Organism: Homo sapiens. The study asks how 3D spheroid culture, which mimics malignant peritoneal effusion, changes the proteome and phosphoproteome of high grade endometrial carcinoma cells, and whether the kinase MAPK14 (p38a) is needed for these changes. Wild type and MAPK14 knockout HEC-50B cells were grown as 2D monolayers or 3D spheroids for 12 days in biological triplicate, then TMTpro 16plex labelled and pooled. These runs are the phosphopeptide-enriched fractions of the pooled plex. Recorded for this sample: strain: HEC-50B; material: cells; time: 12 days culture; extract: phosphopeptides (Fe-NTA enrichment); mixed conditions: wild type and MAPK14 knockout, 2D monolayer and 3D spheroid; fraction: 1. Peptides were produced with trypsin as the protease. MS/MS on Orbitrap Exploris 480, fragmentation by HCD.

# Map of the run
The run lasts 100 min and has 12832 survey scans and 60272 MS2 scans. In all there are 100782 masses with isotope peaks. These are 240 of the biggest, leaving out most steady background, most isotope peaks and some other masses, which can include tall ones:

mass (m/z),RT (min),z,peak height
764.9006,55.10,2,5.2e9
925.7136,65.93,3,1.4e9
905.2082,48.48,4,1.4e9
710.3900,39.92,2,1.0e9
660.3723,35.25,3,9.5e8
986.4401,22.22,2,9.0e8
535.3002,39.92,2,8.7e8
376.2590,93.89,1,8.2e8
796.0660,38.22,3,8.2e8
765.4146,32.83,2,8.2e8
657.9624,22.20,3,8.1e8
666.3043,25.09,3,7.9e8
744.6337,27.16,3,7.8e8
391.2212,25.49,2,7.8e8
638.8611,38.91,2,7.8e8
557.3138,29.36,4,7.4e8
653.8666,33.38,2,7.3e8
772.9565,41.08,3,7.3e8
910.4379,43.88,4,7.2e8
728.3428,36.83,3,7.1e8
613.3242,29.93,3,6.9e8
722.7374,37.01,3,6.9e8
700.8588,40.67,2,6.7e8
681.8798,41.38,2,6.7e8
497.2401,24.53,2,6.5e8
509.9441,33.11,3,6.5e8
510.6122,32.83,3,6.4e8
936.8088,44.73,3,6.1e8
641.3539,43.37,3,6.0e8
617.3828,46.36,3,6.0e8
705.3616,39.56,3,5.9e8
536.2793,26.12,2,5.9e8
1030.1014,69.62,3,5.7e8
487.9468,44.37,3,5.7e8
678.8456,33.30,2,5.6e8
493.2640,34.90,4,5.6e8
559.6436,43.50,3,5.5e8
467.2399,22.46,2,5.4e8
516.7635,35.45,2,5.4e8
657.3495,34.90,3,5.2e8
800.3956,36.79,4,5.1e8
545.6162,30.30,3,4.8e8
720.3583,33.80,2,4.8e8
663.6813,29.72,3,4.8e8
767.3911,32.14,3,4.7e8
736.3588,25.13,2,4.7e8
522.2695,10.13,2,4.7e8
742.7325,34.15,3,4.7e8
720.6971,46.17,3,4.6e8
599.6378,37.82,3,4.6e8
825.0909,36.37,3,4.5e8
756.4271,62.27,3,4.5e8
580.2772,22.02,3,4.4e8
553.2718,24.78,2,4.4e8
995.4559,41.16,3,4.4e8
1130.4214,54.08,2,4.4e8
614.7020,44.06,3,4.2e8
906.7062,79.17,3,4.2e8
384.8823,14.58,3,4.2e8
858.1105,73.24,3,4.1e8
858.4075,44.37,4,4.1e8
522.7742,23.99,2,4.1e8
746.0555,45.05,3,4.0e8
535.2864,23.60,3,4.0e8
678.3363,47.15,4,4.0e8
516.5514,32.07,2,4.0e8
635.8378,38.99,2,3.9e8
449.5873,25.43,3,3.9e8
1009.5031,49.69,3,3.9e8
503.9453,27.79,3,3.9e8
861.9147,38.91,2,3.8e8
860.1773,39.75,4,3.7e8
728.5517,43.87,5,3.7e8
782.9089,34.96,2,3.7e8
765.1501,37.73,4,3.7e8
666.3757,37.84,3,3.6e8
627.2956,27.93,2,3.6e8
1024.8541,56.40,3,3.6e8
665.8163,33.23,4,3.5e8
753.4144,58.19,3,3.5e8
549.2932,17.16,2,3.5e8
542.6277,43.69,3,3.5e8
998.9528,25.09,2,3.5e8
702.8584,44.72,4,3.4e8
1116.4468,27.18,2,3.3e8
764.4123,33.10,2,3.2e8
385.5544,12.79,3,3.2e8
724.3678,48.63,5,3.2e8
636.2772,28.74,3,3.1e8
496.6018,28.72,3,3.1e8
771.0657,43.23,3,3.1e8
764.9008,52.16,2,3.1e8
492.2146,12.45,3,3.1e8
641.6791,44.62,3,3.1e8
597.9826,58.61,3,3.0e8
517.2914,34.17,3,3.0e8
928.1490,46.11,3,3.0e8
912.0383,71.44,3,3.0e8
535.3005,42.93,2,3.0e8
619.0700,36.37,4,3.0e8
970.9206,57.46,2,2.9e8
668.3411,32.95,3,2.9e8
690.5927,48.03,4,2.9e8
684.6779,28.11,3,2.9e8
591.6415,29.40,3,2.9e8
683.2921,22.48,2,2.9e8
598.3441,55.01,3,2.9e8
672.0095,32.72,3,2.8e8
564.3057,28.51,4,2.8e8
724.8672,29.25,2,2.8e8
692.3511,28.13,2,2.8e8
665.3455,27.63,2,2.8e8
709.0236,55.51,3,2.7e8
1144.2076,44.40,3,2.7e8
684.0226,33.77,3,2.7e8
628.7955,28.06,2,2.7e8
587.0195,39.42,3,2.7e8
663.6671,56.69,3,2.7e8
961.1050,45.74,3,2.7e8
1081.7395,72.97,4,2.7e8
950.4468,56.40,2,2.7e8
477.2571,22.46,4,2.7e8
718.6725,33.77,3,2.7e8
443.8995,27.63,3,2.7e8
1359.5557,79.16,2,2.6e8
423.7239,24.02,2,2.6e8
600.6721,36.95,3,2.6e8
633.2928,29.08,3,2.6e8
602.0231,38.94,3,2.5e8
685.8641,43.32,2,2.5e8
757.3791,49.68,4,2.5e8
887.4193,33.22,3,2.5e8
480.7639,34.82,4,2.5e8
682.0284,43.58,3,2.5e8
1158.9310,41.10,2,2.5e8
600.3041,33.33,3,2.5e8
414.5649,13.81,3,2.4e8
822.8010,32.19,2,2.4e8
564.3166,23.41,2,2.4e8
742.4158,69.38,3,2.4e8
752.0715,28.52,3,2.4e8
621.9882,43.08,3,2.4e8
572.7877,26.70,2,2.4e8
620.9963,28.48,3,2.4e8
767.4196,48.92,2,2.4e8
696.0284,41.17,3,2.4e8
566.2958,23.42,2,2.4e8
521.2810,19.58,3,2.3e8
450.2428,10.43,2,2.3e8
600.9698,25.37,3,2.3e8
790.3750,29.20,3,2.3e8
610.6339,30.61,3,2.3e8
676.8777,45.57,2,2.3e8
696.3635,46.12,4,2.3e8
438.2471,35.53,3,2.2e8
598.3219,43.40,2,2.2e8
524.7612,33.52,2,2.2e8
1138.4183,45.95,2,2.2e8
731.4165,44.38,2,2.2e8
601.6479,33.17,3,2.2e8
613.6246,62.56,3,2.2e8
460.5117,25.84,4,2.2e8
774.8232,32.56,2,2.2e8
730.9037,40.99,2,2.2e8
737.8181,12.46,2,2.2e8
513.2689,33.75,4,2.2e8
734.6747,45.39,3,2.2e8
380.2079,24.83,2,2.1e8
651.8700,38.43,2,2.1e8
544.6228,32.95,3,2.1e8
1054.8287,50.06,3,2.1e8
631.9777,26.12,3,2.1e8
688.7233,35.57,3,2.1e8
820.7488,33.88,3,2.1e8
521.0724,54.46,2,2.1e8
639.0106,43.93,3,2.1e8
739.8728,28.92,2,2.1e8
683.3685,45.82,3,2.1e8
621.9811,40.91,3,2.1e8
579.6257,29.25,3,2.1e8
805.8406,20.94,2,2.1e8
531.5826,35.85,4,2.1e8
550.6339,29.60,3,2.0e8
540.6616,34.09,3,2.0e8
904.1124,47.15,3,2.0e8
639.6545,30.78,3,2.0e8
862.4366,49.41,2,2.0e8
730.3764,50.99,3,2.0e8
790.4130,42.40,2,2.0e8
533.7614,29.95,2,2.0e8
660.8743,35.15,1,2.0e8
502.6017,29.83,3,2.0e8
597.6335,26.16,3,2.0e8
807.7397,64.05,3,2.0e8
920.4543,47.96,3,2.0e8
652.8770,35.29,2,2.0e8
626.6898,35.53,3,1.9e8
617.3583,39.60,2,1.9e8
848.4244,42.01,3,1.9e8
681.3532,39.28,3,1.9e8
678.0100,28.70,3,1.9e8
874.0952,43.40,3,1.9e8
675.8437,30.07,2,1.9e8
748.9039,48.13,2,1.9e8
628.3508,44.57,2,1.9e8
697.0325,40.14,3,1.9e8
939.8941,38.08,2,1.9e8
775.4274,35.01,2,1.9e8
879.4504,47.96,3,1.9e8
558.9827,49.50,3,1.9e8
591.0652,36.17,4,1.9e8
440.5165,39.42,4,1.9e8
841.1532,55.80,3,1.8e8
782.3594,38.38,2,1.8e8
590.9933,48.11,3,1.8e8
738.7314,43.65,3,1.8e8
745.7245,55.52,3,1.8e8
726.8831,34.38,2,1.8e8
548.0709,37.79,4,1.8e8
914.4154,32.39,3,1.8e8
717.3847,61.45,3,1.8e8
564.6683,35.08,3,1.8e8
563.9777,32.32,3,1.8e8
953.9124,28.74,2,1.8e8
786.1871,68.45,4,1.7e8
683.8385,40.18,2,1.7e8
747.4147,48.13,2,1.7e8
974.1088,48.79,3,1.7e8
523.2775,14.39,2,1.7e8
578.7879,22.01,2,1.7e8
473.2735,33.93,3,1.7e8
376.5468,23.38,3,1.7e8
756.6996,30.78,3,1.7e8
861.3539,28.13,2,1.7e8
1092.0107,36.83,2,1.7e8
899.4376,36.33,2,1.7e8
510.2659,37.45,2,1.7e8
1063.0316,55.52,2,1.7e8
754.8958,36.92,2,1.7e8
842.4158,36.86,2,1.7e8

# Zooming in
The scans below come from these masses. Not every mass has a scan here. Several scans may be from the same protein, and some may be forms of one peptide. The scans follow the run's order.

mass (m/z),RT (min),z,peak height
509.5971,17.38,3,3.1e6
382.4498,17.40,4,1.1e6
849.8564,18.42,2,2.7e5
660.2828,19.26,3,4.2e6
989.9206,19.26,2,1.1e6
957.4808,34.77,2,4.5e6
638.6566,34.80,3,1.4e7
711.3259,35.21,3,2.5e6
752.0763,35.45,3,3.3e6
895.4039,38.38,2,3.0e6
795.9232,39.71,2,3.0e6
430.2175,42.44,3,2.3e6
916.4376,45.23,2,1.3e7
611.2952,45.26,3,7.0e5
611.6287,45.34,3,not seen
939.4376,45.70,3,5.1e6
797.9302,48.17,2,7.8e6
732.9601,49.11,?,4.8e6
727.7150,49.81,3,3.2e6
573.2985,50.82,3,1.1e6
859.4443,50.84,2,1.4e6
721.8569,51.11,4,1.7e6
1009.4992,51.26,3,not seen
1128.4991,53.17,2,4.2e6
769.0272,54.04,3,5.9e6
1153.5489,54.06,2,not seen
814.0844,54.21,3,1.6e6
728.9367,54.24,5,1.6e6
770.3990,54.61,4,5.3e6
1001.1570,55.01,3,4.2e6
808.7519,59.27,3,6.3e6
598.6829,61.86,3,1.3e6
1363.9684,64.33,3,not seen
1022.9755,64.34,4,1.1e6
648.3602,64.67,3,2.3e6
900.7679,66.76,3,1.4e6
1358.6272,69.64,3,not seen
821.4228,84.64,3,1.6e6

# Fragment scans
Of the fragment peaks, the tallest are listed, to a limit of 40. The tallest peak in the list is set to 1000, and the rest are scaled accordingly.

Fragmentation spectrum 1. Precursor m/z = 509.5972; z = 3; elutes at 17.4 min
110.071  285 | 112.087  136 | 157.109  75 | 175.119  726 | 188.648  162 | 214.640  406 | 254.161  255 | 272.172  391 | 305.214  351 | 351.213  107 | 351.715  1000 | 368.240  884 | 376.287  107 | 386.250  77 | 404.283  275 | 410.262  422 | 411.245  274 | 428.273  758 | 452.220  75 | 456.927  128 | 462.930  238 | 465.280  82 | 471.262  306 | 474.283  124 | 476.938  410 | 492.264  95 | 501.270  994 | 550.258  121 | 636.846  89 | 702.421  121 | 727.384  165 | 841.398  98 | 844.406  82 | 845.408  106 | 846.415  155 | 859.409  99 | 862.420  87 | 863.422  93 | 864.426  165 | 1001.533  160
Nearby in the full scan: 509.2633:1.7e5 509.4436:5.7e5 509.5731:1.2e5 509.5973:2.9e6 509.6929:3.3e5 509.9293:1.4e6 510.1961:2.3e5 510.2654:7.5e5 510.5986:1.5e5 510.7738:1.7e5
Best match: (+304.21)-RTGT(+79.97)PSDPRR (good)
Annotated peaks: 351.72 (b4-H3PO4++), 501.27 (b7-H3PO4++), 428.27 (y3), 175.12 (y1), 410.26 (y3-H2O), 476.94 (p-H3PO4+++), 214.64 (y3++), 305.21 (tag ion), 411.25 (y3-NH3), 254.16 (int PR), 727.38 (y6), 1001.53 (b7-H3PO4), 112.09 (R-NH3 immonium), 550.26 (b7++), 702.42 (b4-H3PO4), 157.11 (y1-H2O)

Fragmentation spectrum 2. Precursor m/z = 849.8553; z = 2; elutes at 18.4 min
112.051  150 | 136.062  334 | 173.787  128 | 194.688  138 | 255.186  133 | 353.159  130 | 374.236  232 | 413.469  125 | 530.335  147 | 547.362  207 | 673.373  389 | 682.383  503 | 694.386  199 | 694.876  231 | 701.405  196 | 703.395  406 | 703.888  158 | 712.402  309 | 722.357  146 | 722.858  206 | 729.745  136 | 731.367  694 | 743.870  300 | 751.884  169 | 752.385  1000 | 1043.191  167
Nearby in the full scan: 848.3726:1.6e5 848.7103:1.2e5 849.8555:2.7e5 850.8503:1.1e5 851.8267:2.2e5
Best match: no peptide assigned

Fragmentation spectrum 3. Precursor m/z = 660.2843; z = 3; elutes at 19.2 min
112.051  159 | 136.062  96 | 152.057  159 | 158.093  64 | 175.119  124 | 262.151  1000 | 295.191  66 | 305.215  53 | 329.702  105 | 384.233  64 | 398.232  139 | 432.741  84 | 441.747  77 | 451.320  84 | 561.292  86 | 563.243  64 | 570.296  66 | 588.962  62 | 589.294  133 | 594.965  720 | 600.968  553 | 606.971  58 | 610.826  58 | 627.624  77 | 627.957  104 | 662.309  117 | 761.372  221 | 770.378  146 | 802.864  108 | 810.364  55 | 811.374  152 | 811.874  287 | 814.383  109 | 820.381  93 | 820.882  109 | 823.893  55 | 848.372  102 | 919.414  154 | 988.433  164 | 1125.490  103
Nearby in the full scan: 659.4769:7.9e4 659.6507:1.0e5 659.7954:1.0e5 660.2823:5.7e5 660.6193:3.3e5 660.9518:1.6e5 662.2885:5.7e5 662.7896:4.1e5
Best match: (+304.21)-QRS(+79.97)HS(+79.97)AGEVGEDSR (firm)
Annotated peaks: 262.15 (y2), 988.43 (y10-H3PO4), 919.41 (y9), 398.23 (b4-H3PO4++), 175.12 (y1), 662.31 (y6), 329.70 (b3-H3PO4++), 627.96 (p-H3PO4+++ isotope), 1125.49 (y11-H3PO4), 848.37 (y8), 627.62 (p-H3PO4+++), 295.19 (b2++), 563.24 (y5), 158.09 (y1-NH3), 810.36 (b12-H3PO4++), 305.22 (tag ion)

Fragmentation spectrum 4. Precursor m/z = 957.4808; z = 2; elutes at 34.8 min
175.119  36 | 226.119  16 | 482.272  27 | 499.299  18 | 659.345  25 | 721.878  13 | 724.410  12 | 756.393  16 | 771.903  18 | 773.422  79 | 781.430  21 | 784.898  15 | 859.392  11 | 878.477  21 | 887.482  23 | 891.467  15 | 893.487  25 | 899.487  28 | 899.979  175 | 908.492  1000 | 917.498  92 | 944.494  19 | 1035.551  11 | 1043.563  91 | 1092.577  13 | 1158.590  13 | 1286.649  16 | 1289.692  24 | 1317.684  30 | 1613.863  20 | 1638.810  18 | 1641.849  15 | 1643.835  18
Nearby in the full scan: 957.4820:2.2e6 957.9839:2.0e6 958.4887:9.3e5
Best match: (+304.21)-S(+79.97)RQDVYGPQPQVR (firm)
Annotated peaks: 908.49 (p-H3PO4++), 1043.56 (y9), 773.42 (b4-H3PO4), 175.12 (y1), 1317.68 (b9-H3PO4), 482.27 (y4-NH3), 659.35 (b9-H3PO4++), 781.43 (y7), 944.49 (y8), 499.30 (y4), 771.90 (b11-H3PO4++), 226.12 (int PQ), 1286.65 (y11), 1092.58 (b7-H3PO4), 721.88 (y12++), 1158.59 (y10), 724.41 (y6), 1035.55 (b6-H3PO4)

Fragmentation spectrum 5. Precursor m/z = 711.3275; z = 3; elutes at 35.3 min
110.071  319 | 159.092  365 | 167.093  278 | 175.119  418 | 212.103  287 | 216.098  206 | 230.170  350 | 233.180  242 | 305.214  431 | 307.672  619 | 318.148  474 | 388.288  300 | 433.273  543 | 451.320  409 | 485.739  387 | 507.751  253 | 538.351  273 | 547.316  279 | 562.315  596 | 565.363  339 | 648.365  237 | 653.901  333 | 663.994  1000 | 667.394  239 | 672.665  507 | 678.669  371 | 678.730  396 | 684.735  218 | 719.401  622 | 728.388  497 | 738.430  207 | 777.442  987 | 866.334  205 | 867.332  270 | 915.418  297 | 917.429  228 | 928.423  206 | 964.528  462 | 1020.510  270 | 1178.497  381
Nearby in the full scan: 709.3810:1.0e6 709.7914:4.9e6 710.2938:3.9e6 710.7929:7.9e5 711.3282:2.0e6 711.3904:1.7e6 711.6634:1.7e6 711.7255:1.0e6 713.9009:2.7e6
Best match: (+304.21)-QNTAWDTETS(+79.97)PRGER (good) or (+304.21)-QNTAWDT(+79.97)ETSPRGER (speculative) or (+304.21)-QNTAWDTET(+79.97)SPRGER (speculative)
The fragments leave the site open.
Annotated peaks under the best match: 719.40 (b4), 307.67 (y5++), 433.27 (b1), 305.21 (tag ion), 175.12 (y1), 678.67 (p-H3PO4+++), 159.09 (W immonium), 547.32 (b2), 1020.51 (b6), 507.75 (y9-H3PO4++), 648.37 (b3)

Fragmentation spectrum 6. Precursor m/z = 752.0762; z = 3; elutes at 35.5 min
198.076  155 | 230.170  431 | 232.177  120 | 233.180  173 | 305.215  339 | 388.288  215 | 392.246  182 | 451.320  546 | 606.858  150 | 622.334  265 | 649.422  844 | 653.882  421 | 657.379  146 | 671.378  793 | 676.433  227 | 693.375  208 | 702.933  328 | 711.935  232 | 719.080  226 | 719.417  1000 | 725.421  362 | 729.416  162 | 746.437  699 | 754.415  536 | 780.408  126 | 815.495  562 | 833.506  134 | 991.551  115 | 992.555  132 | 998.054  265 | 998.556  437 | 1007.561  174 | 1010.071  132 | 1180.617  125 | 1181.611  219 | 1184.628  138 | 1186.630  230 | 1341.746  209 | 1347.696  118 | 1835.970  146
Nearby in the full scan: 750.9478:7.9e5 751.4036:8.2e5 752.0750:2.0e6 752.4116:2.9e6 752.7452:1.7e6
Best match: (+304.21)-STEASK(+304.21)EPS(+79.97)PTK(+304.21) (firm)
Annotated peaks: 719.42 (p-H3PO4+++), 649.42 (y3), 671.38 (b7++), 746.44 (int SK(+304.21)EP), 815.50 (y5-H3PO4), 451.32 (y1), 754.42 (b9-H3PO4++), 305.22 (tag ion), 622.33 (b3), 1341.75 (b7), 693.38 (b4), 392.25 (b1), 606.86 (b6++), 780.41 (b5)

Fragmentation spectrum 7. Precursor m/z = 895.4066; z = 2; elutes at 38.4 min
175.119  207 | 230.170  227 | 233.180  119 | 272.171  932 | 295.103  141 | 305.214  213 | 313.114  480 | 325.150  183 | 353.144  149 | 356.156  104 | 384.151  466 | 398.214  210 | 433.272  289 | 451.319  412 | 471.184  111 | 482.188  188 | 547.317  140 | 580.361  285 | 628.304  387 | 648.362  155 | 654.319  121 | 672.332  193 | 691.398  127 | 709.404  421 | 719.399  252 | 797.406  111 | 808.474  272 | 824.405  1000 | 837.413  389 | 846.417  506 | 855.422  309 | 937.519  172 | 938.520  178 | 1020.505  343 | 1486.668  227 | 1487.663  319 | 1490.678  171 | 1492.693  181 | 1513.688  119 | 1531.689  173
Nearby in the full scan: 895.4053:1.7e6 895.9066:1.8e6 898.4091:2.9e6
Relative to scan 5, the neutral mass is about 342.16 Da lighter. The peaks in common include scan 5's b1, b2, b3, b4, b6 and y1.
Best match: (+304.21)-QNTAWDTETS(+79.97)PR (good) or (+304.21)-QNTAWDT(+79.97)ETSPR (speculative)
The fragments leave the site open.
Annotated peaks under the best match: 272.17 (y2), 846.42 (p-H3PO4++), 1020.51 (b6), 433.27 (b1), 719.40 (b4), 305.21 (tag ion), 175.12 (y1), 672.33 (y6-H3PO4), 648.36 (b3), 547.32 (b2)

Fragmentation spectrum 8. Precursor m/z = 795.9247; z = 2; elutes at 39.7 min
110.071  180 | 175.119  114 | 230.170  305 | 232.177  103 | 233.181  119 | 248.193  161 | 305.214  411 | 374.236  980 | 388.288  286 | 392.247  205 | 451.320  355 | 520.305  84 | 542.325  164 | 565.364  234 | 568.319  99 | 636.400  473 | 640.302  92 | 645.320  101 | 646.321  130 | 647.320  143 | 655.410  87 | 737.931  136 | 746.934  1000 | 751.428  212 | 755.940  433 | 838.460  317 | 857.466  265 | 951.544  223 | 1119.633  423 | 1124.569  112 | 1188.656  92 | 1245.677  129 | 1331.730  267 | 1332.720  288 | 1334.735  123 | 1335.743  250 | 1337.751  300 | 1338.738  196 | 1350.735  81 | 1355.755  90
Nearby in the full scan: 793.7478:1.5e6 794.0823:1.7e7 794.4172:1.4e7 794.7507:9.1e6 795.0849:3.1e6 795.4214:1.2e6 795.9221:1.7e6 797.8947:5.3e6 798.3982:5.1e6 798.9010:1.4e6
Best match: (+304.21)-S(+79.97)PALSDANK(+304.21) (firm)
Annotated peaks: 746.93 (p-H3PO4++), 636.40 (y3), 1119.63 (y8), 305.21 (tag ion), 451.32 (y1), 838.46 (y5), 857.47 (b6-H3PO4), 565.36 (y2), 951.54 (y6), 751.43 (y4), 542.33 (b3-H3PO4), 640.30 (b3), 655.41 (b4-H3PO4)

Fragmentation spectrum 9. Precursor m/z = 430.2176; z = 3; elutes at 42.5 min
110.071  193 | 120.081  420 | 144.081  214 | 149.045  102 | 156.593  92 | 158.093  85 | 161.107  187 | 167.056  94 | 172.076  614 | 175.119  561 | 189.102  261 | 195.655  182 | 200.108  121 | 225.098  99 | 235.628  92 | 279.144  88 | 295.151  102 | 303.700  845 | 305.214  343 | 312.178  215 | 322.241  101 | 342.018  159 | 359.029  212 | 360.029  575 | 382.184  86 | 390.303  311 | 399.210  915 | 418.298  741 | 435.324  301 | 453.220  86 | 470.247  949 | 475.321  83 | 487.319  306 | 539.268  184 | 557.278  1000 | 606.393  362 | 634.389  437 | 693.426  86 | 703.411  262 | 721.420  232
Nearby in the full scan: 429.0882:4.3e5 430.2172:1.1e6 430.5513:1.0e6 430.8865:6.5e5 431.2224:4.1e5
Best match: (+304.21)-IS(+79.97)FSASHR (firm)
Annotated peaks: 557.28 (y5), 470.25 (y4), 399.21 (y3), 418.30 (b1), 175.12 (y1), 634.39 (b3-H3PO4), 120.08 (F immonium), 305.21 (tag ion), 390.30 (a1), 487.32 (b2-H3PO4), 721.42 (b4-H3PO4), 312.18 (y2), 110.07 (H immonium), 539.27 (y5-H2O), 200.11 (y3++), 295.15 (y2-NH3), 225.10 (int SH), 235.63 (y4++), 156.59 (y2++), 279.14 (y5++), 453.22 (y4-NH3), 382.18 (y3-NH3), 158.09 (y1-NH3)

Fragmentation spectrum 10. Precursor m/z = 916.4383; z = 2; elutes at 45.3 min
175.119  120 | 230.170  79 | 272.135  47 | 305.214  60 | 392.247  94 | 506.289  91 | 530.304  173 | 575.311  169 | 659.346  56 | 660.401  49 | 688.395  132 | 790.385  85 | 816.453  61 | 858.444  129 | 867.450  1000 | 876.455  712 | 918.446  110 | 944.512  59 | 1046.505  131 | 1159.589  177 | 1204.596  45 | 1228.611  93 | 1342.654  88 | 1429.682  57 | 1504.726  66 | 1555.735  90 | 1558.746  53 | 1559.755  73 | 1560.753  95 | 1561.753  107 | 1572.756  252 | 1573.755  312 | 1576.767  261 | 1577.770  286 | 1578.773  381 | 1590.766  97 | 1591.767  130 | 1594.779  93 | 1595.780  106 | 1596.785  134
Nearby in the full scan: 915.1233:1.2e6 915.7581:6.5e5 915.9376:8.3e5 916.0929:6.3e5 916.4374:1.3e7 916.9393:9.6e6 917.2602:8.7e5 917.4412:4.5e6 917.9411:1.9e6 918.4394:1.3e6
Best match: (+304.21)-SNS(+79.97)IQQMEQLNR (firm)
Annotated peaks: 867.45 (p-H3PO4++), 1159.59 (y9), 530.30 (y4), 575.31 (b3-H3PO4), 688.40 (b4-H3PO4), 1046.51 (y8), 175.12 (y1), 918.45 (y7), 392.25 (b1), 1228.61 (y10-H3PO4), 506.29 (b2), 1342.65 (y11-H3PO4), 790.39 (y6), 816.45 (b5-H3PO4), 305.21 (tag ion), 944.51 (b6-H3PO4), 659.35 (y5), 272.14 (y2-NH3), 1204.60 (b8-H3PO4)

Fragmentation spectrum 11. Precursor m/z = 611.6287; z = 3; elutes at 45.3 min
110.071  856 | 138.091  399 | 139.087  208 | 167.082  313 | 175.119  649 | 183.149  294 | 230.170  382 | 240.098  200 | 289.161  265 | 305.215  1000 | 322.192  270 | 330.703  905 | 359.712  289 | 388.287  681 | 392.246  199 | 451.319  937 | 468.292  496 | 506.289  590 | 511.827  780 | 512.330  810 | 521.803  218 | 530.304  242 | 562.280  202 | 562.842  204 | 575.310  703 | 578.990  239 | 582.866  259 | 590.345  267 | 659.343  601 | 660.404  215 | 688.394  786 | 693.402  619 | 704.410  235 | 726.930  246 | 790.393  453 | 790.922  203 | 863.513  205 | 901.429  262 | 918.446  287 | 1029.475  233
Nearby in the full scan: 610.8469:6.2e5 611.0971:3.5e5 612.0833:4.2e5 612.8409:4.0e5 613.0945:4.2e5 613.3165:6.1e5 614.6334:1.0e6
Best match: (+304.21)-SNS(+79.97)IQQMEQLNR as its M+1 isotope (firm)
Annotated peaks: 305.22 (tag ion), 688.39 (b4-H3PO4), 575.31 (b3-H3PO4), 175.12 (y1), 659.34 (y5), 506.29 (b2), 790.39 (y6), 918.45 (y7), 289.16 (y2), 530.30 (y4), 1029.48 (y8-NH3), 392.25 (b1)

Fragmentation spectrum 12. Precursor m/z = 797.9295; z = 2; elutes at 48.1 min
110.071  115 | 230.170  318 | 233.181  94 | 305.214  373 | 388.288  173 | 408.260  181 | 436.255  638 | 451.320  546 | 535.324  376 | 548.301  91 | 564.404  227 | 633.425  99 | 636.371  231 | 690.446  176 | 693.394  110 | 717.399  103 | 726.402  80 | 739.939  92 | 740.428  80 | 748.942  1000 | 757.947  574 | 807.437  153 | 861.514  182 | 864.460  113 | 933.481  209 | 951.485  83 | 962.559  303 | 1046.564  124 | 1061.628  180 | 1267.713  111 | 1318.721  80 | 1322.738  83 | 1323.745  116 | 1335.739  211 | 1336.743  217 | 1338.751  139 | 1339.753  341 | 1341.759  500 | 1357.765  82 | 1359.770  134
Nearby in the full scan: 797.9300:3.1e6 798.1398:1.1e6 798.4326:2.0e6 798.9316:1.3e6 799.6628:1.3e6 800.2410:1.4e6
Best match: (+304.21)-MVTGNGS(+79.97)LK(+304.21) (firm)
Annotated peaks: 748.94 (p-H3PO4++), 436.26 (b1), 451.32 (y1), 535.32 (b2), 305.21 (tag ion), 962.56 (y7-H3PO4), 636.37 (b3), 564.40 (y2), 933.48 (b7-H3PO4), 861.51 (y6-H3PO4), 408.26 (a1), 1061.63 (y8-H3PO4), 690.45 (y4-H3PO4), 807.44 (b5), 1046.56 (b8-H3PO4), 864.46 (b6), 693.39 (b4), 633.43 (y3-H3PO4)

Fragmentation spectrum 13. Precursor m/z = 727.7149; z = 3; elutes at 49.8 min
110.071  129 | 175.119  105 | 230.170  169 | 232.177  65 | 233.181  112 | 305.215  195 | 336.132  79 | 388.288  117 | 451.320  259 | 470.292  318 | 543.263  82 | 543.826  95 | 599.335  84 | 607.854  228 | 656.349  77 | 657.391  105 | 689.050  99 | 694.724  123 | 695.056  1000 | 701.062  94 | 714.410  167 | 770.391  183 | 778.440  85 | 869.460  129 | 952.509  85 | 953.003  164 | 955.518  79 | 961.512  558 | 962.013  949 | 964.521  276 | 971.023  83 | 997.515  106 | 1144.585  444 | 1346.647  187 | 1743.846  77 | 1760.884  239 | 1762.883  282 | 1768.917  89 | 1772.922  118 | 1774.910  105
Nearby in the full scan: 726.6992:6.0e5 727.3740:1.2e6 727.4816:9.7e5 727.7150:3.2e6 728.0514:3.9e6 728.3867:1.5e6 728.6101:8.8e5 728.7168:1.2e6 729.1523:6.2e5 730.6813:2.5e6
Best match: (+304.21)-K(+304.21)SDFQVNLNNAS(+79.97)R (firm)
Annotated peaks: 695.06 (p-H3PO4+++), 1144.59 (y10-H3PO4), 470.29 (b3++), 607.85 (b5++), 305.22 (tag ion), 1346.65 (y12-H3PO4), 770.39 (y7-H3PO4), 714.41 (b7++), 869.46 (y8-H3PO4), 997.52 (y9-H3PO4), 175.12 (y1), 657.39 (b6++), 543.83 (b4++), 543.26 (y5-H3PO4), 656.35 (y6-H3PO4)

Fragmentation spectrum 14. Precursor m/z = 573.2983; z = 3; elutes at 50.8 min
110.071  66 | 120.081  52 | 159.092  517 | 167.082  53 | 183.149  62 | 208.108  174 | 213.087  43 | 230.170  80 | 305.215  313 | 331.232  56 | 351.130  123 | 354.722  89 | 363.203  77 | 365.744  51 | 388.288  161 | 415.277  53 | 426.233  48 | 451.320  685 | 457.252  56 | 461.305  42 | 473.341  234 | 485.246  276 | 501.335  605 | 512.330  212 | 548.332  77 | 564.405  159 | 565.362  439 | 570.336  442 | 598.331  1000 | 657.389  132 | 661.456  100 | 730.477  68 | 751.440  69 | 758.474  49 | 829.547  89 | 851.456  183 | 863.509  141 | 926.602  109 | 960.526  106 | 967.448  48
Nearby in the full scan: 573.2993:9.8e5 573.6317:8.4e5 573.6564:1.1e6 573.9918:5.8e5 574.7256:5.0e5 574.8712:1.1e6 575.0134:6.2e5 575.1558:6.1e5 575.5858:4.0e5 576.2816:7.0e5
Best match: (+304.21)-PVSS(+79.97)PDWNK(+304.21) (good) or (+304.21)-PVS(+79.97)SPDWNK(+304.21) (speculative)
The fragments leave the site open.
Annotated peaks under the best match: 451.32 (y1), 501.34 (b2), 159.09 (W immonium), 565.36 (y2), 305.22 (tag ion), 473.34 (a2), 657.39 (b4-H3PO4), 548.33 (y2-NH3), 751.44 (y3), 967.45 (b6)

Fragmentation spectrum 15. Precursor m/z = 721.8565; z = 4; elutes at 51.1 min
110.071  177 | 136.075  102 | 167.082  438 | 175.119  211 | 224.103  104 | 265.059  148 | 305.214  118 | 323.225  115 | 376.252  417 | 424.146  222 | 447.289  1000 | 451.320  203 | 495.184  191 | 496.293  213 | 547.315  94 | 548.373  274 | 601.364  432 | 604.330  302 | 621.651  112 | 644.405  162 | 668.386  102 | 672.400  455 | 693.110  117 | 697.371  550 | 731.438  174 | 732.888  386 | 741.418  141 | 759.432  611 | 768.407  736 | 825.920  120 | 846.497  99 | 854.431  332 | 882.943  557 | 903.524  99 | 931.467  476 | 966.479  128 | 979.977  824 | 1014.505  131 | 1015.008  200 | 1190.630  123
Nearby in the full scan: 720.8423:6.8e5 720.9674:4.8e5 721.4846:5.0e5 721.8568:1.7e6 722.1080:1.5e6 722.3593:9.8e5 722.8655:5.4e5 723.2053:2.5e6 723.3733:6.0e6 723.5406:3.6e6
Best match: (+304.21)-AAPGASPS(+79.97)PGGDAAWSEAGPGPRPLAR (firm)
Annotated peaks: 447.29 (b2), 768.41 (y15++), 759.43 (b6), 882.94 (y18++), 697.37 (y13++), 931.47 (y19++), 672.40 (b5), 601.36 (b4), 376.25 (b1), 732.89 (y14++), 854.43 (y17++), 604.33 (y12++), 496.29 (y10++), 175.12 (y1), 1015.01 (y21-H3PO4++ isotope), 731.44 (a6), 644.41 (a5), 265.06 (int PS(+79.97)), 741.42 (b6-H2O), 1014.51 (y21-H3PO4++), 1190.63 (y12-NH3), 825.92 (y16++), 305.21 (tag ion), 846.50 (y8-NH3), 903.52 (y9-NH3)

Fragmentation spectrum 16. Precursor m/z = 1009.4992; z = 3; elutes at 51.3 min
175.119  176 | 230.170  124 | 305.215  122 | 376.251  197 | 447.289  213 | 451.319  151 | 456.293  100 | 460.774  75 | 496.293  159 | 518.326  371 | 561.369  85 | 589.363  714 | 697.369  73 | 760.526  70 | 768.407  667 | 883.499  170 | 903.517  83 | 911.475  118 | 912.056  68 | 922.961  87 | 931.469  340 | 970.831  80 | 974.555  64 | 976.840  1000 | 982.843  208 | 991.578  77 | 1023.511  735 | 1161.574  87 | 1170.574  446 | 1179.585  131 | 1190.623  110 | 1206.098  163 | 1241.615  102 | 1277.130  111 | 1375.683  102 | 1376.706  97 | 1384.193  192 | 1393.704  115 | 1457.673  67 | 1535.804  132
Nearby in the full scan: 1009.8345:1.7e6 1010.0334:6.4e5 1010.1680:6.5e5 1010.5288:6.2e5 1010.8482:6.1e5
Relative to scan 15, this peptide measures about 142.08 Da heavier. Shared peaks include that scan's b1, b2, y1, y10++, y13++, y15++ and y19++.
Best match: (+304.21)-AAAAPGAS(+79.97)PSPGGDAAWSEAGPGPRPLAR (good)
Annotated peaks: 976.84 (p-H3PO4+++), 1023.51 (y21++), 589.36 (b4), 768.41 (y15++), 1170.57 (y25-H3PO4++), 518.33 (b3), 931.47 (y19++), 447.29 (b2), 376.25 (b1), 175.12 (y1), 883.50 (b8-H3PO4), 1206.10 (y26-H3PO4++), 496.29 (y10++), 1535.80 (y15), 305.22 (tag ion), 1393.70 (b14-H3PO4), 1277.13 (y28-H3PO4++), 1190.62 (y12-NH3), 1241.62 (y27-H3PO4++), 456.29 (y4), 1376.71 (y13-NH3), 922.96 (y19-NH3++), 561.37 (a4), 903.52 (y9-NH3), 991.58 (y10), 460.77 (y9++), 697.37 (y13++), 974.56 (y10-NH3)

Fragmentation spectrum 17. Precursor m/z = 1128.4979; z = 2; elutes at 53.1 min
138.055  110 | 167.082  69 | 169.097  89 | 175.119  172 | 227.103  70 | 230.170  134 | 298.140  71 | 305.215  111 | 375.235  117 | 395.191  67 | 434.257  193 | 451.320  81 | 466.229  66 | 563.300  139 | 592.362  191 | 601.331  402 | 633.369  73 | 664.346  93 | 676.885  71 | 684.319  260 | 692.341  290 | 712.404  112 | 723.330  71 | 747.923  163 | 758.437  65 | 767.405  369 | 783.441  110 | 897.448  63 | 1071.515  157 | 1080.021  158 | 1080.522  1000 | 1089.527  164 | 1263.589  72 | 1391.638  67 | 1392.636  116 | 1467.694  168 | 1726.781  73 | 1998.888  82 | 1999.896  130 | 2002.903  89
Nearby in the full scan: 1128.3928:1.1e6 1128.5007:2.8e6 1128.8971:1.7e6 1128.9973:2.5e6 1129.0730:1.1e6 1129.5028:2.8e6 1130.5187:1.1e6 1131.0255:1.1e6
Best match: (+304.21)-EEEPTGWEEPS(+79.97)PESIR (good)
Annotated peaks: 601.33 (y5), 767.41 (y7-H3PO4), 692.34 (b3), 434.26 (b1), 175.12 (y1), 563.30 (b2), 375.24 (y3), 305.22 (tag ion), 664.35 (a3), 1391.64 (b9)

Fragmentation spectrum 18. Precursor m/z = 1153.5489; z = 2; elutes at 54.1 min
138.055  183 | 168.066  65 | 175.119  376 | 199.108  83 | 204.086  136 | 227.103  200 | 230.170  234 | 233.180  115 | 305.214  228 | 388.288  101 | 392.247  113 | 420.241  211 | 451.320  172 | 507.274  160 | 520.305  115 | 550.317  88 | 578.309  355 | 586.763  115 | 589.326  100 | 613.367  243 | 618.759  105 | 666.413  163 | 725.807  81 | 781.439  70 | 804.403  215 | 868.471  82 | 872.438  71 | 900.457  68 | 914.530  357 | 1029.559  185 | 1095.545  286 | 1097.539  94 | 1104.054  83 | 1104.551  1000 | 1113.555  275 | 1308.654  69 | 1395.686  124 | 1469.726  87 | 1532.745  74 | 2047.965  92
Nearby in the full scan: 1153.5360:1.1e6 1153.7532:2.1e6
Best match: (+304.21)-SQS(+79.97)SHSYDDSTLPLIDR as its M+1 isotope (tentative) or (+304.21)-SQSSHS(+79.97)YDDSTLPLIDR as its M+1 isotope (speculative) or (+304.21)-SQSS(+79.97)HSYDDSTLPLIDR as its M+1 isotope (speculative)
The fragments leave the site open.
Annotated peaks under the best match: 1104.55 (p-H3PO4++ isotope), 175.12 (y1), 914.53 (y8), 613.37 (y5), 305.21 (tag ion), 1029.56 (y9), 520.31 (b2), 392.25 (b1), 589.33 (b3-H3PO4), 1104.05 (p-H3PO4++), 900.46 (b6-H3PO4)

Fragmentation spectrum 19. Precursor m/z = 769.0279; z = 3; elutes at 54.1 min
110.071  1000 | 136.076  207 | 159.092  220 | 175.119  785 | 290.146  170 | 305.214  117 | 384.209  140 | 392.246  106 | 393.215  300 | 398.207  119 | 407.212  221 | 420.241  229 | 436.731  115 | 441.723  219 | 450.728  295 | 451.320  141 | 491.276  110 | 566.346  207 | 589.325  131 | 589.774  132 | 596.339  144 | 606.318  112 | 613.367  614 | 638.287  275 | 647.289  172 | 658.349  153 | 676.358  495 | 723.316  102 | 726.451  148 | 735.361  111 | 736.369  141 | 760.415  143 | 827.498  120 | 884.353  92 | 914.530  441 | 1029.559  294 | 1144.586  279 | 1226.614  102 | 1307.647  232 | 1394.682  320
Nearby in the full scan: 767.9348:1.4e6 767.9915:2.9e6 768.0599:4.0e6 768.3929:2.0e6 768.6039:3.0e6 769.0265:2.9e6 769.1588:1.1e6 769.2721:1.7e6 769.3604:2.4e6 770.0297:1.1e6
Best match: (+304.21)-SQS(+79.97)SHSYDDSTLPLIDR (fair) or (+304.21)-SQSS(+79.97)HSYDDSTLPLIDR (speculative) or (+304.21)-S(+79.97)QSSHSYDDSTLPLIDR (speculative)
The fragments leave the site open.
Annotated peaks under the best match: 110.07 (H immonium), 175.12 (y1), 613.37 (y5), 676.36 (b4-H3PO4), 914.53 (y8), 1394.68 (y12), 450.73 (b6-H3PO4++), 1029.56 (y9), 1144.59 (y10), 1307.65 (y11), 407.21 (b5-H3PO4++), 136.08 (Y immonium), 647.29 (b9-H3PO4++), 290.15 (y2), 726.45 (y6), 596.34 (y5-NH3), 736.37 (p-H3PO4+++), 589.77 (b8-H3PO4++), 589.33 (b3-H3PO4), 827.50 (y7), 305.21 (tag ion), 392.25 (b1)

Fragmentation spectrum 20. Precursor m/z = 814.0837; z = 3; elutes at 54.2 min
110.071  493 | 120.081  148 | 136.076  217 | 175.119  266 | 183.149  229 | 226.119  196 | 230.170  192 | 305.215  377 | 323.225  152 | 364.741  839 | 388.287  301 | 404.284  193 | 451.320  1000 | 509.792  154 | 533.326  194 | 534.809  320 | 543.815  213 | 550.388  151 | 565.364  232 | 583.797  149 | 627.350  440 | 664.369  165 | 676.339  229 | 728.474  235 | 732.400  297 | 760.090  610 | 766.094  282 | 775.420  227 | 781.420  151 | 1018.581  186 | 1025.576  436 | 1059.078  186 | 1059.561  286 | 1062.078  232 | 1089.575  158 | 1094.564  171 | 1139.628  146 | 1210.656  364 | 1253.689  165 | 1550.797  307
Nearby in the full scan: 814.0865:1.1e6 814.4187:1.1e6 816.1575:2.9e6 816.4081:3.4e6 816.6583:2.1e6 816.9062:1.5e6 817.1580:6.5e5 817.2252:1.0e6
Best match: (+304.21)-VRVS(+79.97)PQDANPLM(+15.99)ANGTLTR (good)
Annotated peaks: 364.74 (b4-H3PO4++), 627.35 (b9-H3PO4++), 1025.58 (y10-CH4SO), 305.22 (tag ion), 1210.66 (y12-CH4SO), 534.81 (b7-H3PO4++), 1550.80 (y15-CH4SO), 732.40 (y7), 175.12 (y1), 728.47 (b4-H3PO4), 676.34 (b9++), 404.28 (b1), 1253.69 (b9-H3PO4), 1089.58 (y10), 583.80 (b7++)

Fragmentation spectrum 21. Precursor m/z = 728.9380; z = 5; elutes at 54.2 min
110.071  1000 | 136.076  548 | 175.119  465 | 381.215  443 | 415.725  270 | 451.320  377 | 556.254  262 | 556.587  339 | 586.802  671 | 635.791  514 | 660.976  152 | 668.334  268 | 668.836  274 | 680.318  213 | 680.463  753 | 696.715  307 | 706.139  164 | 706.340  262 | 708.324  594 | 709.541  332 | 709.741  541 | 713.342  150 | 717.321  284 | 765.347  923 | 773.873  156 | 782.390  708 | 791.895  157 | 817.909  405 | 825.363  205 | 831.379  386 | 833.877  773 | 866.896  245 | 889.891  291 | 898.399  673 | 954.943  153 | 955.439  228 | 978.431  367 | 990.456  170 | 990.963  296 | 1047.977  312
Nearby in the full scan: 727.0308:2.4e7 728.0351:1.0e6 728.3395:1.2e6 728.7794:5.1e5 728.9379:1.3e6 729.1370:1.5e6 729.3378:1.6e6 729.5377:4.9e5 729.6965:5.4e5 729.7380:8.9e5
Best match: (+304.21)-GRQDS(+79.97)LNDYLDAIEHNGHSRPGTATC(+57.02)SER (good)
Annotated peaks: 110.07 (H immonium), 765.35 (y14++), 833.88 (y15++), 782.39 (b11-H3PO4++), 898.40 (y16++), 586.80 (b8-H3PO4++), 708.32 (y13++), 136.08 (Y immonium), 635.79 (b8++), 175.12 (y1), 381.22 (b4++), 817.91 (b12-H3PO4++), 831.38 (b11++), 978.43 (y9), 556.59 (y15+++ isotope), 1047.98 (y19++), 990.96 (y18++ isotope), 889.89 (y16-NH3++), 717.32 (b9++), 668.84 (b9-H3PO4++ isotope), 415.73 (b5-H3PO4++), 668.33 (b9-H3PO4++), 556.25 (y15+++), 866.90 (b12++), 955.44 (y17++ isotope), 825.36 (y15-NH3++), 990.46 (y18++), 954.94 (y17++)

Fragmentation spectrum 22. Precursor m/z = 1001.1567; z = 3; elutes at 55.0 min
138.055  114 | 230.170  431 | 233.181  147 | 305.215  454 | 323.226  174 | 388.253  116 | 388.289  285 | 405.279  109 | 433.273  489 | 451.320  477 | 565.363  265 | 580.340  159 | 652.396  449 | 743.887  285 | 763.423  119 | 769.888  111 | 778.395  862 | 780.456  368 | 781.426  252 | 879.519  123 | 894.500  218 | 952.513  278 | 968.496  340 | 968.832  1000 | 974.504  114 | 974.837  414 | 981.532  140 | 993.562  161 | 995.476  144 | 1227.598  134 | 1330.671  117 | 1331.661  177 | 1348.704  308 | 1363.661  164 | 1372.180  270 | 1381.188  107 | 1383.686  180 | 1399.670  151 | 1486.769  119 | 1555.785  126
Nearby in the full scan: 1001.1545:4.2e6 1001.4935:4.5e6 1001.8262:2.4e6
Best match: (+304.21)-QFSNISFSRDS(+79.97)PEENVQSNK(+304.21) (firm)
Annotated peaks: 968.83 (p-H3PO4+++ isotope), 778.40 (b11-H3PO4++), 433.27 (b1), 451.32 (y1), 305.22 (tag ion), 652.40 (y3), 780.46 (y4), 968.50 (p-H3PO4+++), 1348.70 (y9), 743.89 (b10++), 565.36 (y2), 781.43 (b4), 894.50 (b5), 1331.66 (y9-NH3), 993.56 (y6), 580.34 (b2), 995.48 (p-NH3+++), 981.53 (b6), 1555.79 (b11-H3PO4), 879.52 (y5), 763.42 (y4-NH3), 1486.77 (b10), 405.28 (a1)

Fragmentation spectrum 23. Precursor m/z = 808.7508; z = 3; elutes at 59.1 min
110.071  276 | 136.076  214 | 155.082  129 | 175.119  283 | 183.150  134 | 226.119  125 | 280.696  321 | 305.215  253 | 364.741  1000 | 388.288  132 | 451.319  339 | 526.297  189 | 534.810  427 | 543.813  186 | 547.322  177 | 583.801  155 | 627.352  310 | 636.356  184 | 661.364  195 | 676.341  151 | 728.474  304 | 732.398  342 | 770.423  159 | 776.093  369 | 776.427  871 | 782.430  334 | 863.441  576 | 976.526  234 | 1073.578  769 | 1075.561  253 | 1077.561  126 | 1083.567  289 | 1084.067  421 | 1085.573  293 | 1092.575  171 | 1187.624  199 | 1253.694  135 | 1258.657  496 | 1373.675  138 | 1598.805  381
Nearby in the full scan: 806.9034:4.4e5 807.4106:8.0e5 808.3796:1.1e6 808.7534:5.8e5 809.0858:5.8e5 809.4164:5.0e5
Against scan 20, the neutral mass is about 16.00 Da lighter. The peaks in common include scan 20's b7++, b9++, y1 and y7. Shifted by that mass: that scan's y10 to 1073.58.
Best match: (+304.21)-VRVS(+79.97)PQDANPLMANGTLTR (firm)
Annotated peaks: 364.74 (b4-H3PO4++), 776.43 (p-H3PO4+++ isotope), 1073.58 (y10), 863.44 (y8), 1258.66 (y12), 534.81 (b7-H3PO4++), 1598.81 (y15), 776.09 (p-H3PO4+++), 732.40 (y7), 280.70 (b2++), 627.35 (b9-H3PO4++), 728.47 (b4-H3PO4), 175.12 (y1), 305.22 (tag ion), 976.53 (y9), 1187.62 (y11), 661.36 (y6), 547.32 (y5), 583.80 (b7++), 676.34 (b9++), 1373.68 (y13), 1253.69 (b9-H3PO4), 226.12 (int PQ)

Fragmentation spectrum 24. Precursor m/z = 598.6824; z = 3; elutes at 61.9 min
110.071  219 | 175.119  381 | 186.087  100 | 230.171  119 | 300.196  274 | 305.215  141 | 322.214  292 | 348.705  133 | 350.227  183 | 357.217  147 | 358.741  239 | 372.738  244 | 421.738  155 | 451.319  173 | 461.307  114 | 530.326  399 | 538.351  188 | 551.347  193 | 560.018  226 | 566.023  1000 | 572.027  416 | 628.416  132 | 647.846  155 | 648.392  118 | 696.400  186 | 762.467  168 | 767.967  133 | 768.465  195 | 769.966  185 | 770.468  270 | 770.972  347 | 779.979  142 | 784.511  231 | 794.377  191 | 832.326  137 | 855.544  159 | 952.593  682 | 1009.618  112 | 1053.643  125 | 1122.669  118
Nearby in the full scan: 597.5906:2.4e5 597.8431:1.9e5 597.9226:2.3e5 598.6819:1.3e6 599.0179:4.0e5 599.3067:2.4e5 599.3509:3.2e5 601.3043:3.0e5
Best match: (+304.21)-RLS(+79.97)TPAGVQVILR (good)
Annotated peaks: 566.02 (p-H3PO4+++), 952.59 (y9), 175.12 (y1), 322.21 (b3-H3PO4++), 372.74 (b4-H3PO4++), 784.51 (y7), 855.54 (y8), 647.85 (b9++), 305.22 (tag ion), 628.42 (y5), 1053.64 (y10), 1122.67 (y11-H3PO4), 648.39 (b10-H3PO4++)

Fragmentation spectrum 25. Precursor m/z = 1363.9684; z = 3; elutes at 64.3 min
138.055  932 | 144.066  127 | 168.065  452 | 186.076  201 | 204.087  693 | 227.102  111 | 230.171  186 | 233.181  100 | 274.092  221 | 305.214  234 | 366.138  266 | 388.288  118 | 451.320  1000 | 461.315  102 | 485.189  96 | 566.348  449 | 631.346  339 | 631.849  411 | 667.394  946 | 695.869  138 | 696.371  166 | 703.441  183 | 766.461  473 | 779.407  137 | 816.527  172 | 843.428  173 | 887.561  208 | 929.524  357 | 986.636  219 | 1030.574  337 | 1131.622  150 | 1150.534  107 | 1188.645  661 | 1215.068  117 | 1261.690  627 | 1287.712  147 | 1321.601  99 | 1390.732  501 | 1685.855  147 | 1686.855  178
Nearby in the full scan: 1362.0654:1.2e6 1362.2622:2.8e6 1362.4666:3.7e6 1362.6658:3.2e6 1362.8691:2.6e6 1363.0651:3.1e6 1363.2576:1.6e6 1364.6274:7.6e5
Best match: (+304.21)-RLELAVC(+57.02)DEPS(+79.97)EPEEEEEM(+15.99)EVGTTYVTDK(+304.21) as its M+1 isotope (firm)
Annotated peaks: 451.32 (y1), 667.39 (y3), 1188.65 (y8), 1261.69 (b8), 1390.73 (b9), 766.46 (y4), 566.35 (y2), 631.85 (b8++ isotope), 929.52 (y5), 631.35 (b8++), 1030.57 (y6), 305.21 (tag ion), 986.64 (b6), 887.56 (b5), 703.44 (b3), 1686.86 (b12-H3PO4 isotope), 843.43 (b12-H3PO4++), 816.53 (b4), 696.37 (b9++ isotope), 1131.62 (y7), 1685.86 (b12-H3PO4), 1287.71 (y9), 695.87 (b9++), 227.10 (int EP), 461.32 (b1), 485.19 (int EPEE)

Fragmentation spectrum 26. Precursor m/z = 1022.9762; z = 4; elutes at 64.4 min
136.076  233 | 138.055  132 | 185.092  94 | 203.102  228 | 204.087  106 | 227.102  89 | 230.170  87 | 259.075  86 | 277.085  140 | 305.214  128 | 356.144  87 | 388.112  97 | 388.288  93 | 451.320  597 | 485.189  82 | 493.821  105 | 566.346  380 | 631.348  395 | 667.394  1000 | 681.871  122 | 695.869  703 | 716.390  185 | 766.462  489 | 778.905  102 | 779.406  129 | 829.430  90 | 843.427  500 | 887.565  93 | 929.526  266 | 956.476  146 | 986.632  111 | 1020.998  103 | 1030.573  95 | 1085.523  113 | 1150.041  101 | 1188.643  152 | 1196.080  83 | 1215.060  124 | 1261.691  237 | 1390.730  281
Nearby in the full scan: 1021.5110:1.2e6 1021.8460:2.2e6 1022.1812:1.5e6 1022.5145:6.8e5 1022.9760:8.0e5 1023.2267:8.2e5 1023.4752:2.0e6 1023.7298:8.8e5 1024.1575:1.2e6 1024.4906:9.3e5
Best match: (+304.21)-RLELAVC(+57.02)DEPS(+79.97)EPEEEEEM(+15.99)EVGTTYVTDK(+304.21) (firm)
Annotated peaks: 667.39 (y3), 695.87 (b9++), 451.32 (y1), 843.43 (b12-H3PO4++), 766.46 (y4), 631.35 (b8++), 566.35 (y2), 1390.73 (b9), 929.53 (y5), 1261.69 (b8), 136.08 (Y immonium), 203.10 (int TT), 1188.64 (y8), 956.48 (b14-H3PO4++), 277.09 (int EM(+15.99)), 779.41 (b11-H3PO4++ isotope), 305.21 (tag ion), 1085.52 (b16-H3PO4++), 986.63 (b6), 493.82 (b6++), 1021.00 (b15-H3PO4++), 778.91 (b11-H3PO4++), 1150.04 (b17-H3PO4++), 1030.57 (y6), 185.09 (int TT-H2O), 887.57 (b5), 227.10 (int EP), 356.14 (int EPE), 259.08 (int EM(+15.99)-H2O), 485.19 (int EPEE)

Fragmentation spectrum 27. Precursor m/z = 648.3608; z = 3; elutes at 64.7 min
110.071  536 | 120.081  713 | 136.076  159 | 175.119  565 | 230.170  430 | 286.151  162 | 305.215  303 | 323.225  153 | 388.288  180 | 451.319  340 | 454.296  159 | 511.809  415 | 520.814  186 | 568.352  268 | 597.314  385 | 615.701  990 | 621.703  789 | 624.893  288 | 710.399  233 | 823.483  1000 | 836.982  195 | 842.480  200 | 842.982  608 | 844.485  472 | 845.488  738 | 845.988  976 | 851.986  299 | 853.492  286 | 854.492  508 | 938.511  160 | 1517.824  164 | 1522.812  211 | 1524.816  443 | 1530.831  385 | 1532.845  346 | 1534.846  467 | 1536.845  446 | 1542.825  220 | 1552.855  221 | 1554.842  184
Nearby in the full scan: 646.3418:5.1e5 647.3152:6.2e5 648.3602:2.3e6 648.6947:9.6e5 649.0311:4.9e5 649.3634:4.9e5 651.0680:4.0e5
Best match: (+304.21)-TK(+304.21)S(+79.97)DIIFFQR (good) or (+304.21)-T(+79.97)K(+304.21)SDIIFFQR (speculative)
The fragments leave the site open.
Annotated peaks under the best match: 823.48 (y6), 615.70 (p-H3PO4+++), 120.08 (F immonium), 175.12 (y1), 511.81 (b4-H3PO4++), 597.31 (y4), 305.22 (tag ion), 624.89 (b6-H3PO4++), 568.35 (b5-H3PO4++), 710.40 (y5), 286.15 (y2-NH3), 938.51 (y7), 454.30 (b3-H3PO4++)

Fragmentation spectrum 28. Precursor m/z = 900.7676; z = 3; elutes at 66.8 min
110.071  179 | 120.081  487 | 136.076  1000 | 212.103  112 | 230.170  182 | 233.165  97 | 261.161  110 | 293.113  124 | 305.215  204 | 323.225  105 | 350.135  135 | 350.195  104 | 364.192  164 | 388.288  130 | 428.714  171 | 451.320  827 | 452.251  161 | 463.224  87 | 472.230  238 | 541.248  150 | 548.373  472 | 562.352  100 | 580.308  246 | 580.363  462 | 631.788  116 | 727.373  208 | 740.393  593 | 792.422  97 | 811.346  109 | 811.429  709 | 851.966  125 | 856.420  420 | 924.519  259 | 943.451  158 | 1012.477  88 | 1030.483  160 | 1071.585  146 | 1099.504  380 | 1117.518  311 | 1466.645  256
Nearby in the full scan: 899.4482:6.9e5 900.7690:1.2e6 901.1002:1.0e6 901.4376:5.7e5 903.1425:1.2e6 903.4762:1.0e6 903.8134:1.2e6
Best match: (+304.21)-M(+15.99)QFESSSYEGYFLAC(+57.02)EK(+304.21) (firm)
Annotated peaks: 136.08 (Y immonium), 451.32 (y1), 811.43 (y4), 740.39 (y3), 120.08 (F immonium), 580.36 (y2), 856.42 (b4), 1099.50 (b7-H2O), 1117.52 (b7), 924.52 (y5), 1466.65 (b10), 580.31 (b2), 727.37 (b3), 305.22 (tag ion), 452.25 (b1), 1030.48 (b6), 943.45 (b5), 1071.59 (y6), 350.14 (int YEG), 293.11 (int YE), 261.16 (int FL), 562.35 (y2-H2O), 233.17 (int FL-CO), 792.42 (b4-CH4SO), 1012.48 (b6-H2O)

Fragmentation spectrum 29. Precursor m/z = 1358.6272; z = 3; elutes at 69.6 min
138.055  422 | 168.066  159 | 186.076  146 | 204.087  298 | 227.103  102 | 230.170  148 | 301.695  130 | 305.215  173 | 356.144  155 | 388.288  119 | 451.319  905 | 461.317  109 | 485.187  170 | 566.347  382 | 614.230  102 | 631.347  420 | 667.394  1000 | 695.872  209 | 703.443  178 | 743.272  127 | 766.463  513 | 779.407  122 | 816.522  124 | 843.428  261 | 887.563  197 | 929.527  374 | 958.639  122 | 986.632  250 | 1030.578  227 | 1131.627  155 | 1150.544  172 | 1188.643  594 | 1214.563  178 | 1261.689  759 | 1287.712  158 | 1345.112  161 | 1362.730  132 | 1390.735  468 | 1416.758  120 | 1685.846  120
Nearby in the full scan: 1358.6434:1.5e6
Best match: (+304.21)-RLELAVC(+57.02)DEPS(+79.97)EPEEEEEMEVGTTYVTDK(+304.21) as its M+1 isotope (firm)
Annotated peaks: 667.39 (y3), 451.32 (y1), 1261.69 (b8), 1188.64 (y8), 766.46 (y4), 1390.74 (b9), 631.35 (b8++), 566.35 (y2), 929.53 (y5), 843.43 (b12-H3PO4++), 986.63 (b6), 1030.58 (y6), 695.87 (b9++), 887.56 (b5), 1214.56 (b18-H3PO4++), 703.44 (b3), 305.22 (tag ion), 485.19 (int EPEE), 1287.71 (y9), 1131.63 (y7), 356.14 (int EPE), 1362.73 (a9), 743.27 (int PEEEEE), 816.52 (b4), 958.64 (a6), 1416.76 (y10), 1685.85 (b12-H3PO4), 461.32 (b1), 227.10 (int EP), 614.23 (int PEEEE)

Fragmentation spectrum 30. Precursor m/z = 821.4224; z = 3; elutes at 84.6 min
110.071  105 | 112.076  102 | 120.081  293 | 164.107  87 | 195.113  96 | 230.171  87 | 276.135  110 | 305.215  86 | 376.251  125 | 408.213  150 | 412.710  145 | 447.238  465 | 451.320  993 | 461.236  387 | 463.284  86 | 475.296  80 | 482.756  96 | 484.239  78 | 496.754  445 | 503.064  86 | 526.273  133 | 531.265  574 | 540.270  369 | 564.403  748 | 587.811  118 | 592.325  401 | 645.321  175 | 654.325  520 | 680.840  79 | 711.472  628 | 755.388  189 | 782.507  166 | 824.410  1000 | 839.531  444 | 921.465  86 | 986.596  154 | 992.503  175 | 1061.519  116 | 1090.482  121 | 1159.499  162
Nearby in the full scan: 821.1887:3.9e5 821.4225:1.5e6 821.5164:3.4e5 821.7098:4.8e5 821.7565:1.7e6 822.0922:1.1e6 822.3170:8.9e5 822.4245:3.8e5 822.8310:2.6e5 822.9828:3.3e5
Best match: (+304.21)-ASEYS(+79.97)PASLDAFGAFLK(+304.21) (firm)
Annotated peaks: 824.41 (b5-H3PO4), 451.32 (y1), 564.40 (y2), 711.47 (y3), 839.53 (y5), 592.33 (b3), 120.08 (F immonium), 755.39 (b4), 992.50 (b7-H3PO4), 782.51 (y4), 1159.50 (b8-H2O), 986.60 (y6), 376.25 (b1), 1090.48 (b7), 276.14 (int AFG), 463.28 (b2), 921.47 (b6-H3PO4), 305.22 (tag ion), 484.24 (int PASLD)

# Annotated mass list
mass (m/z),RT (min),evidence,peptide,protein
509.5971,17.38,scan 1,(+304.21)-RTGT(+79.97)PSDPRR,CTNND1
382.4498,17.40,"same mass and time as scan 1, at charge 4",(+304.21)-RTGT(+79.97)PSDPRR,CTNND1
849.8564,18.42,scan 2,unassigned,-
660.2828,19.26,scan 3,(+304.21)-QRS(+79.97)HS(+79.97)AGEVGEDSR,HECW2
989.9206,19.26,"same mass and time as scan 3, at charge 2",(+304.21)-QRS(+79.97)HS(+79.97)AGEVGEDSR,HECW2
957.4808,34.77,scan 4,(+304.21)-S(+79.97)RQDVYGPQPQVR,CTNND1
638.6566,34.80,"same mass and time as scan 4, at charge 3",(+304.21)-S(+79.97)RQDVYGPQPQVR,CTNND1
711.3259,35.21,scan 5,(+304.21)-QNTAWDTETS(+79.97)PRGER (site uncertain),TNRC6A
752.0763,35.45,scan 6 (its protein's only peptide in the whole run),(+304.21)-STEASK(+304.21)EPS(+79.97)PTK(+304.21),BICD1 (rests on one peptide)
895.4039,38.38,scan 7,(+304.21)-QNTAWDTETS(+79.97)PR (site uncertain),TNRC6A
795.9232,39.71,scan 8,(+304.21)-S(+79.97)PALSDANK(+304.21),MSH6
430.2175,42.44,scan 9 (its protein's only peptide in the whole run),(+304.21)-IS(+79.97)FSASHR,PTS (rests on one peptide)
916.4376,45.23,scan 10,(+304.21)-SNS(+79.97)IQQMEQLNR,HECW2
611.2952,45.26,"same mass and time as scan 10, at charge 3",(+304.21)-SNS(+79.97)IQQMEQLNR,HECW2
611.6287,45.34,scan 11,(+304.21)-SNS(+79.97)IQQMEQLNR as its M+1 isotope,HECW2
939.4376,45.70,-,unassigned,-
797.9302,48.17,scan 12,(+304.21)-MVTGNGS(+79.97)LK(+304.21),MSH6
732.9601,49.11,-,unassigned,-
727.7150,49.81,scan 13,(+304.21)-K(+304.21)SDFQVNLNNAS(+79.97)R,CTNND1
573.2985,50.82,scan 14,(+304.21)-PVSS(+79.97)PDWNK(+304.21) (site uncertain),TNRC6A
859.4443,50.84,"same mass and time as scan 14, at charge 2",(+304.21)-PVSS(+79.97)PDWNK(+304.21) (site uncertain),TNRC6A
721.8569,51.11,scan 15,(+304.21)-AAPGASPS(+79.97)PGGDAAWSEAGPGPRPLAR,MSH6
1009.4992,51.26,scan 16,(+304.21)-AAAAPGAS(+79.97)PSPGGDAAWSEAGPGPRPLAR,MSH6
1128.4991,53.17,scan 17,(+304.21)-EEEPTGWEEPS(+79.97)PESIR,TNRC6A
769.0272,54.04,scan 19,(+304.21)-SQS(+79.97)SHSYDDSTLPLIDR (site uncertain),CTNND1
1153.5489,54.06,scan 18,(+304.21)-SQS(+79.97)SHSYDDSTLPLIDR as its M+1 isotope (site uncertain),CTNND1
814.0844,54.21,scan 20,(+304.21)-VRVS(+79.97)PQDANPLM(+15.99)ANGTLTR,CTNND1
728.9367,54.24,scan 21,(+304.21)-GRQDS(+79.97)LNDYLDAIEHNGHSRPGTATC(+57.02)SER,HECW2
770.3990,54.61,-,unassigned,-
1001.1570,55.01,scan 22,(+304.21)-QFSNISFSRDS(+79.97)PEENVQSNK(+304.21),TNRC6A
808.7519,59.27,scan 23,(+304.21)-VRVS(+79.97)PQDANPLMANGTLTR,CTNND1
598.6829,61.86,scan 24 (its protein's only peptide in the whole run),(+304.21)-RLS(+79.97)TPAGVQVILR,MRPL34 (rests on one peptide)
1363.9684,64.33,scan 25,(+304.21)-RLELAVC(+57.02)DEPS(+79.97)EPEEEEEM(+15.99)EVGTTYVTDK(+304.21) as its M+1 isotope,MSH6
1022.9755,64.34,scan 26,(+304.21)-RLELAVC(+57.02)DEPS(+79.97)EPEEEEEM(+15.99)EVGTTYVTDK(+304.21),MSH6
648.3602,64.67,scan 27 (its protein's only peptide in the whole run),(+304.21)-TK(+304.21)S(+79.97)DIIFFQR (site uncertain),IL18 (rests on one peptide)
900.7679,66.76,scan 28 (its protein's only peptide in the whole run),(+304.21)-M(+15.99)QFESSSYEGYFLAC(+57.02)EK(+304.21),IL18 (rests on one peptide)
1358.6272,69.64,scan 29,(+304.21)-RLELAVC(+57.02)DEPS(+79.97)EPEEEEEMEVGTTYVTDK(+304.21) as its M+1 isotope,MSH6
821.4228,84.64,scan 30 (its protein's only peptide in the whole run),(+304.21)-ASEYS(+79.97)PASLDAFGAFLK(+304.21),ZKSCAN1 (rests on one peptide)

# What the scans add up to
- Scans 1, 4, 13, 18, 19, 20 and 23: 5 peptides of Catenin delta-1 (CTNND1, O60716). These scans cover residues 44-62, 252-264, 307-316 and 846-875 of its 968 residues.
- Scans 3, 10, 11 and 21: 3 peptides of E3 ubiquitin-protein ligase HECW2 (HECW2, Q9P2P5). These scans cover residues 411-439, 850-861 and 1038-1051 of its 1572 residues.
- Scans 5, 7, 14, 17 and 22: 5 peptides of Trinucleotide repeat-containing gene 6A protein (TNRC6A, Q8NDV7). These scans cover residues 730-744, 940-948, 981-996 and 1207-1226 of its 1962 residues.
- Scans 8, 12, 15, 16, 25, 26 and 29: 5 peptides of DNA mismatch repair protein Msh6 (MSH6, P52701). These scans cover residues 14-22, 34-62, 190-218 and 303-311 of its 1360 residues.
- Scans 27 and 28: 2 peptides of Interleukin-18 (IL18, Q14116). These scans cover residues 131-140 and 149-165 of its 193 residues.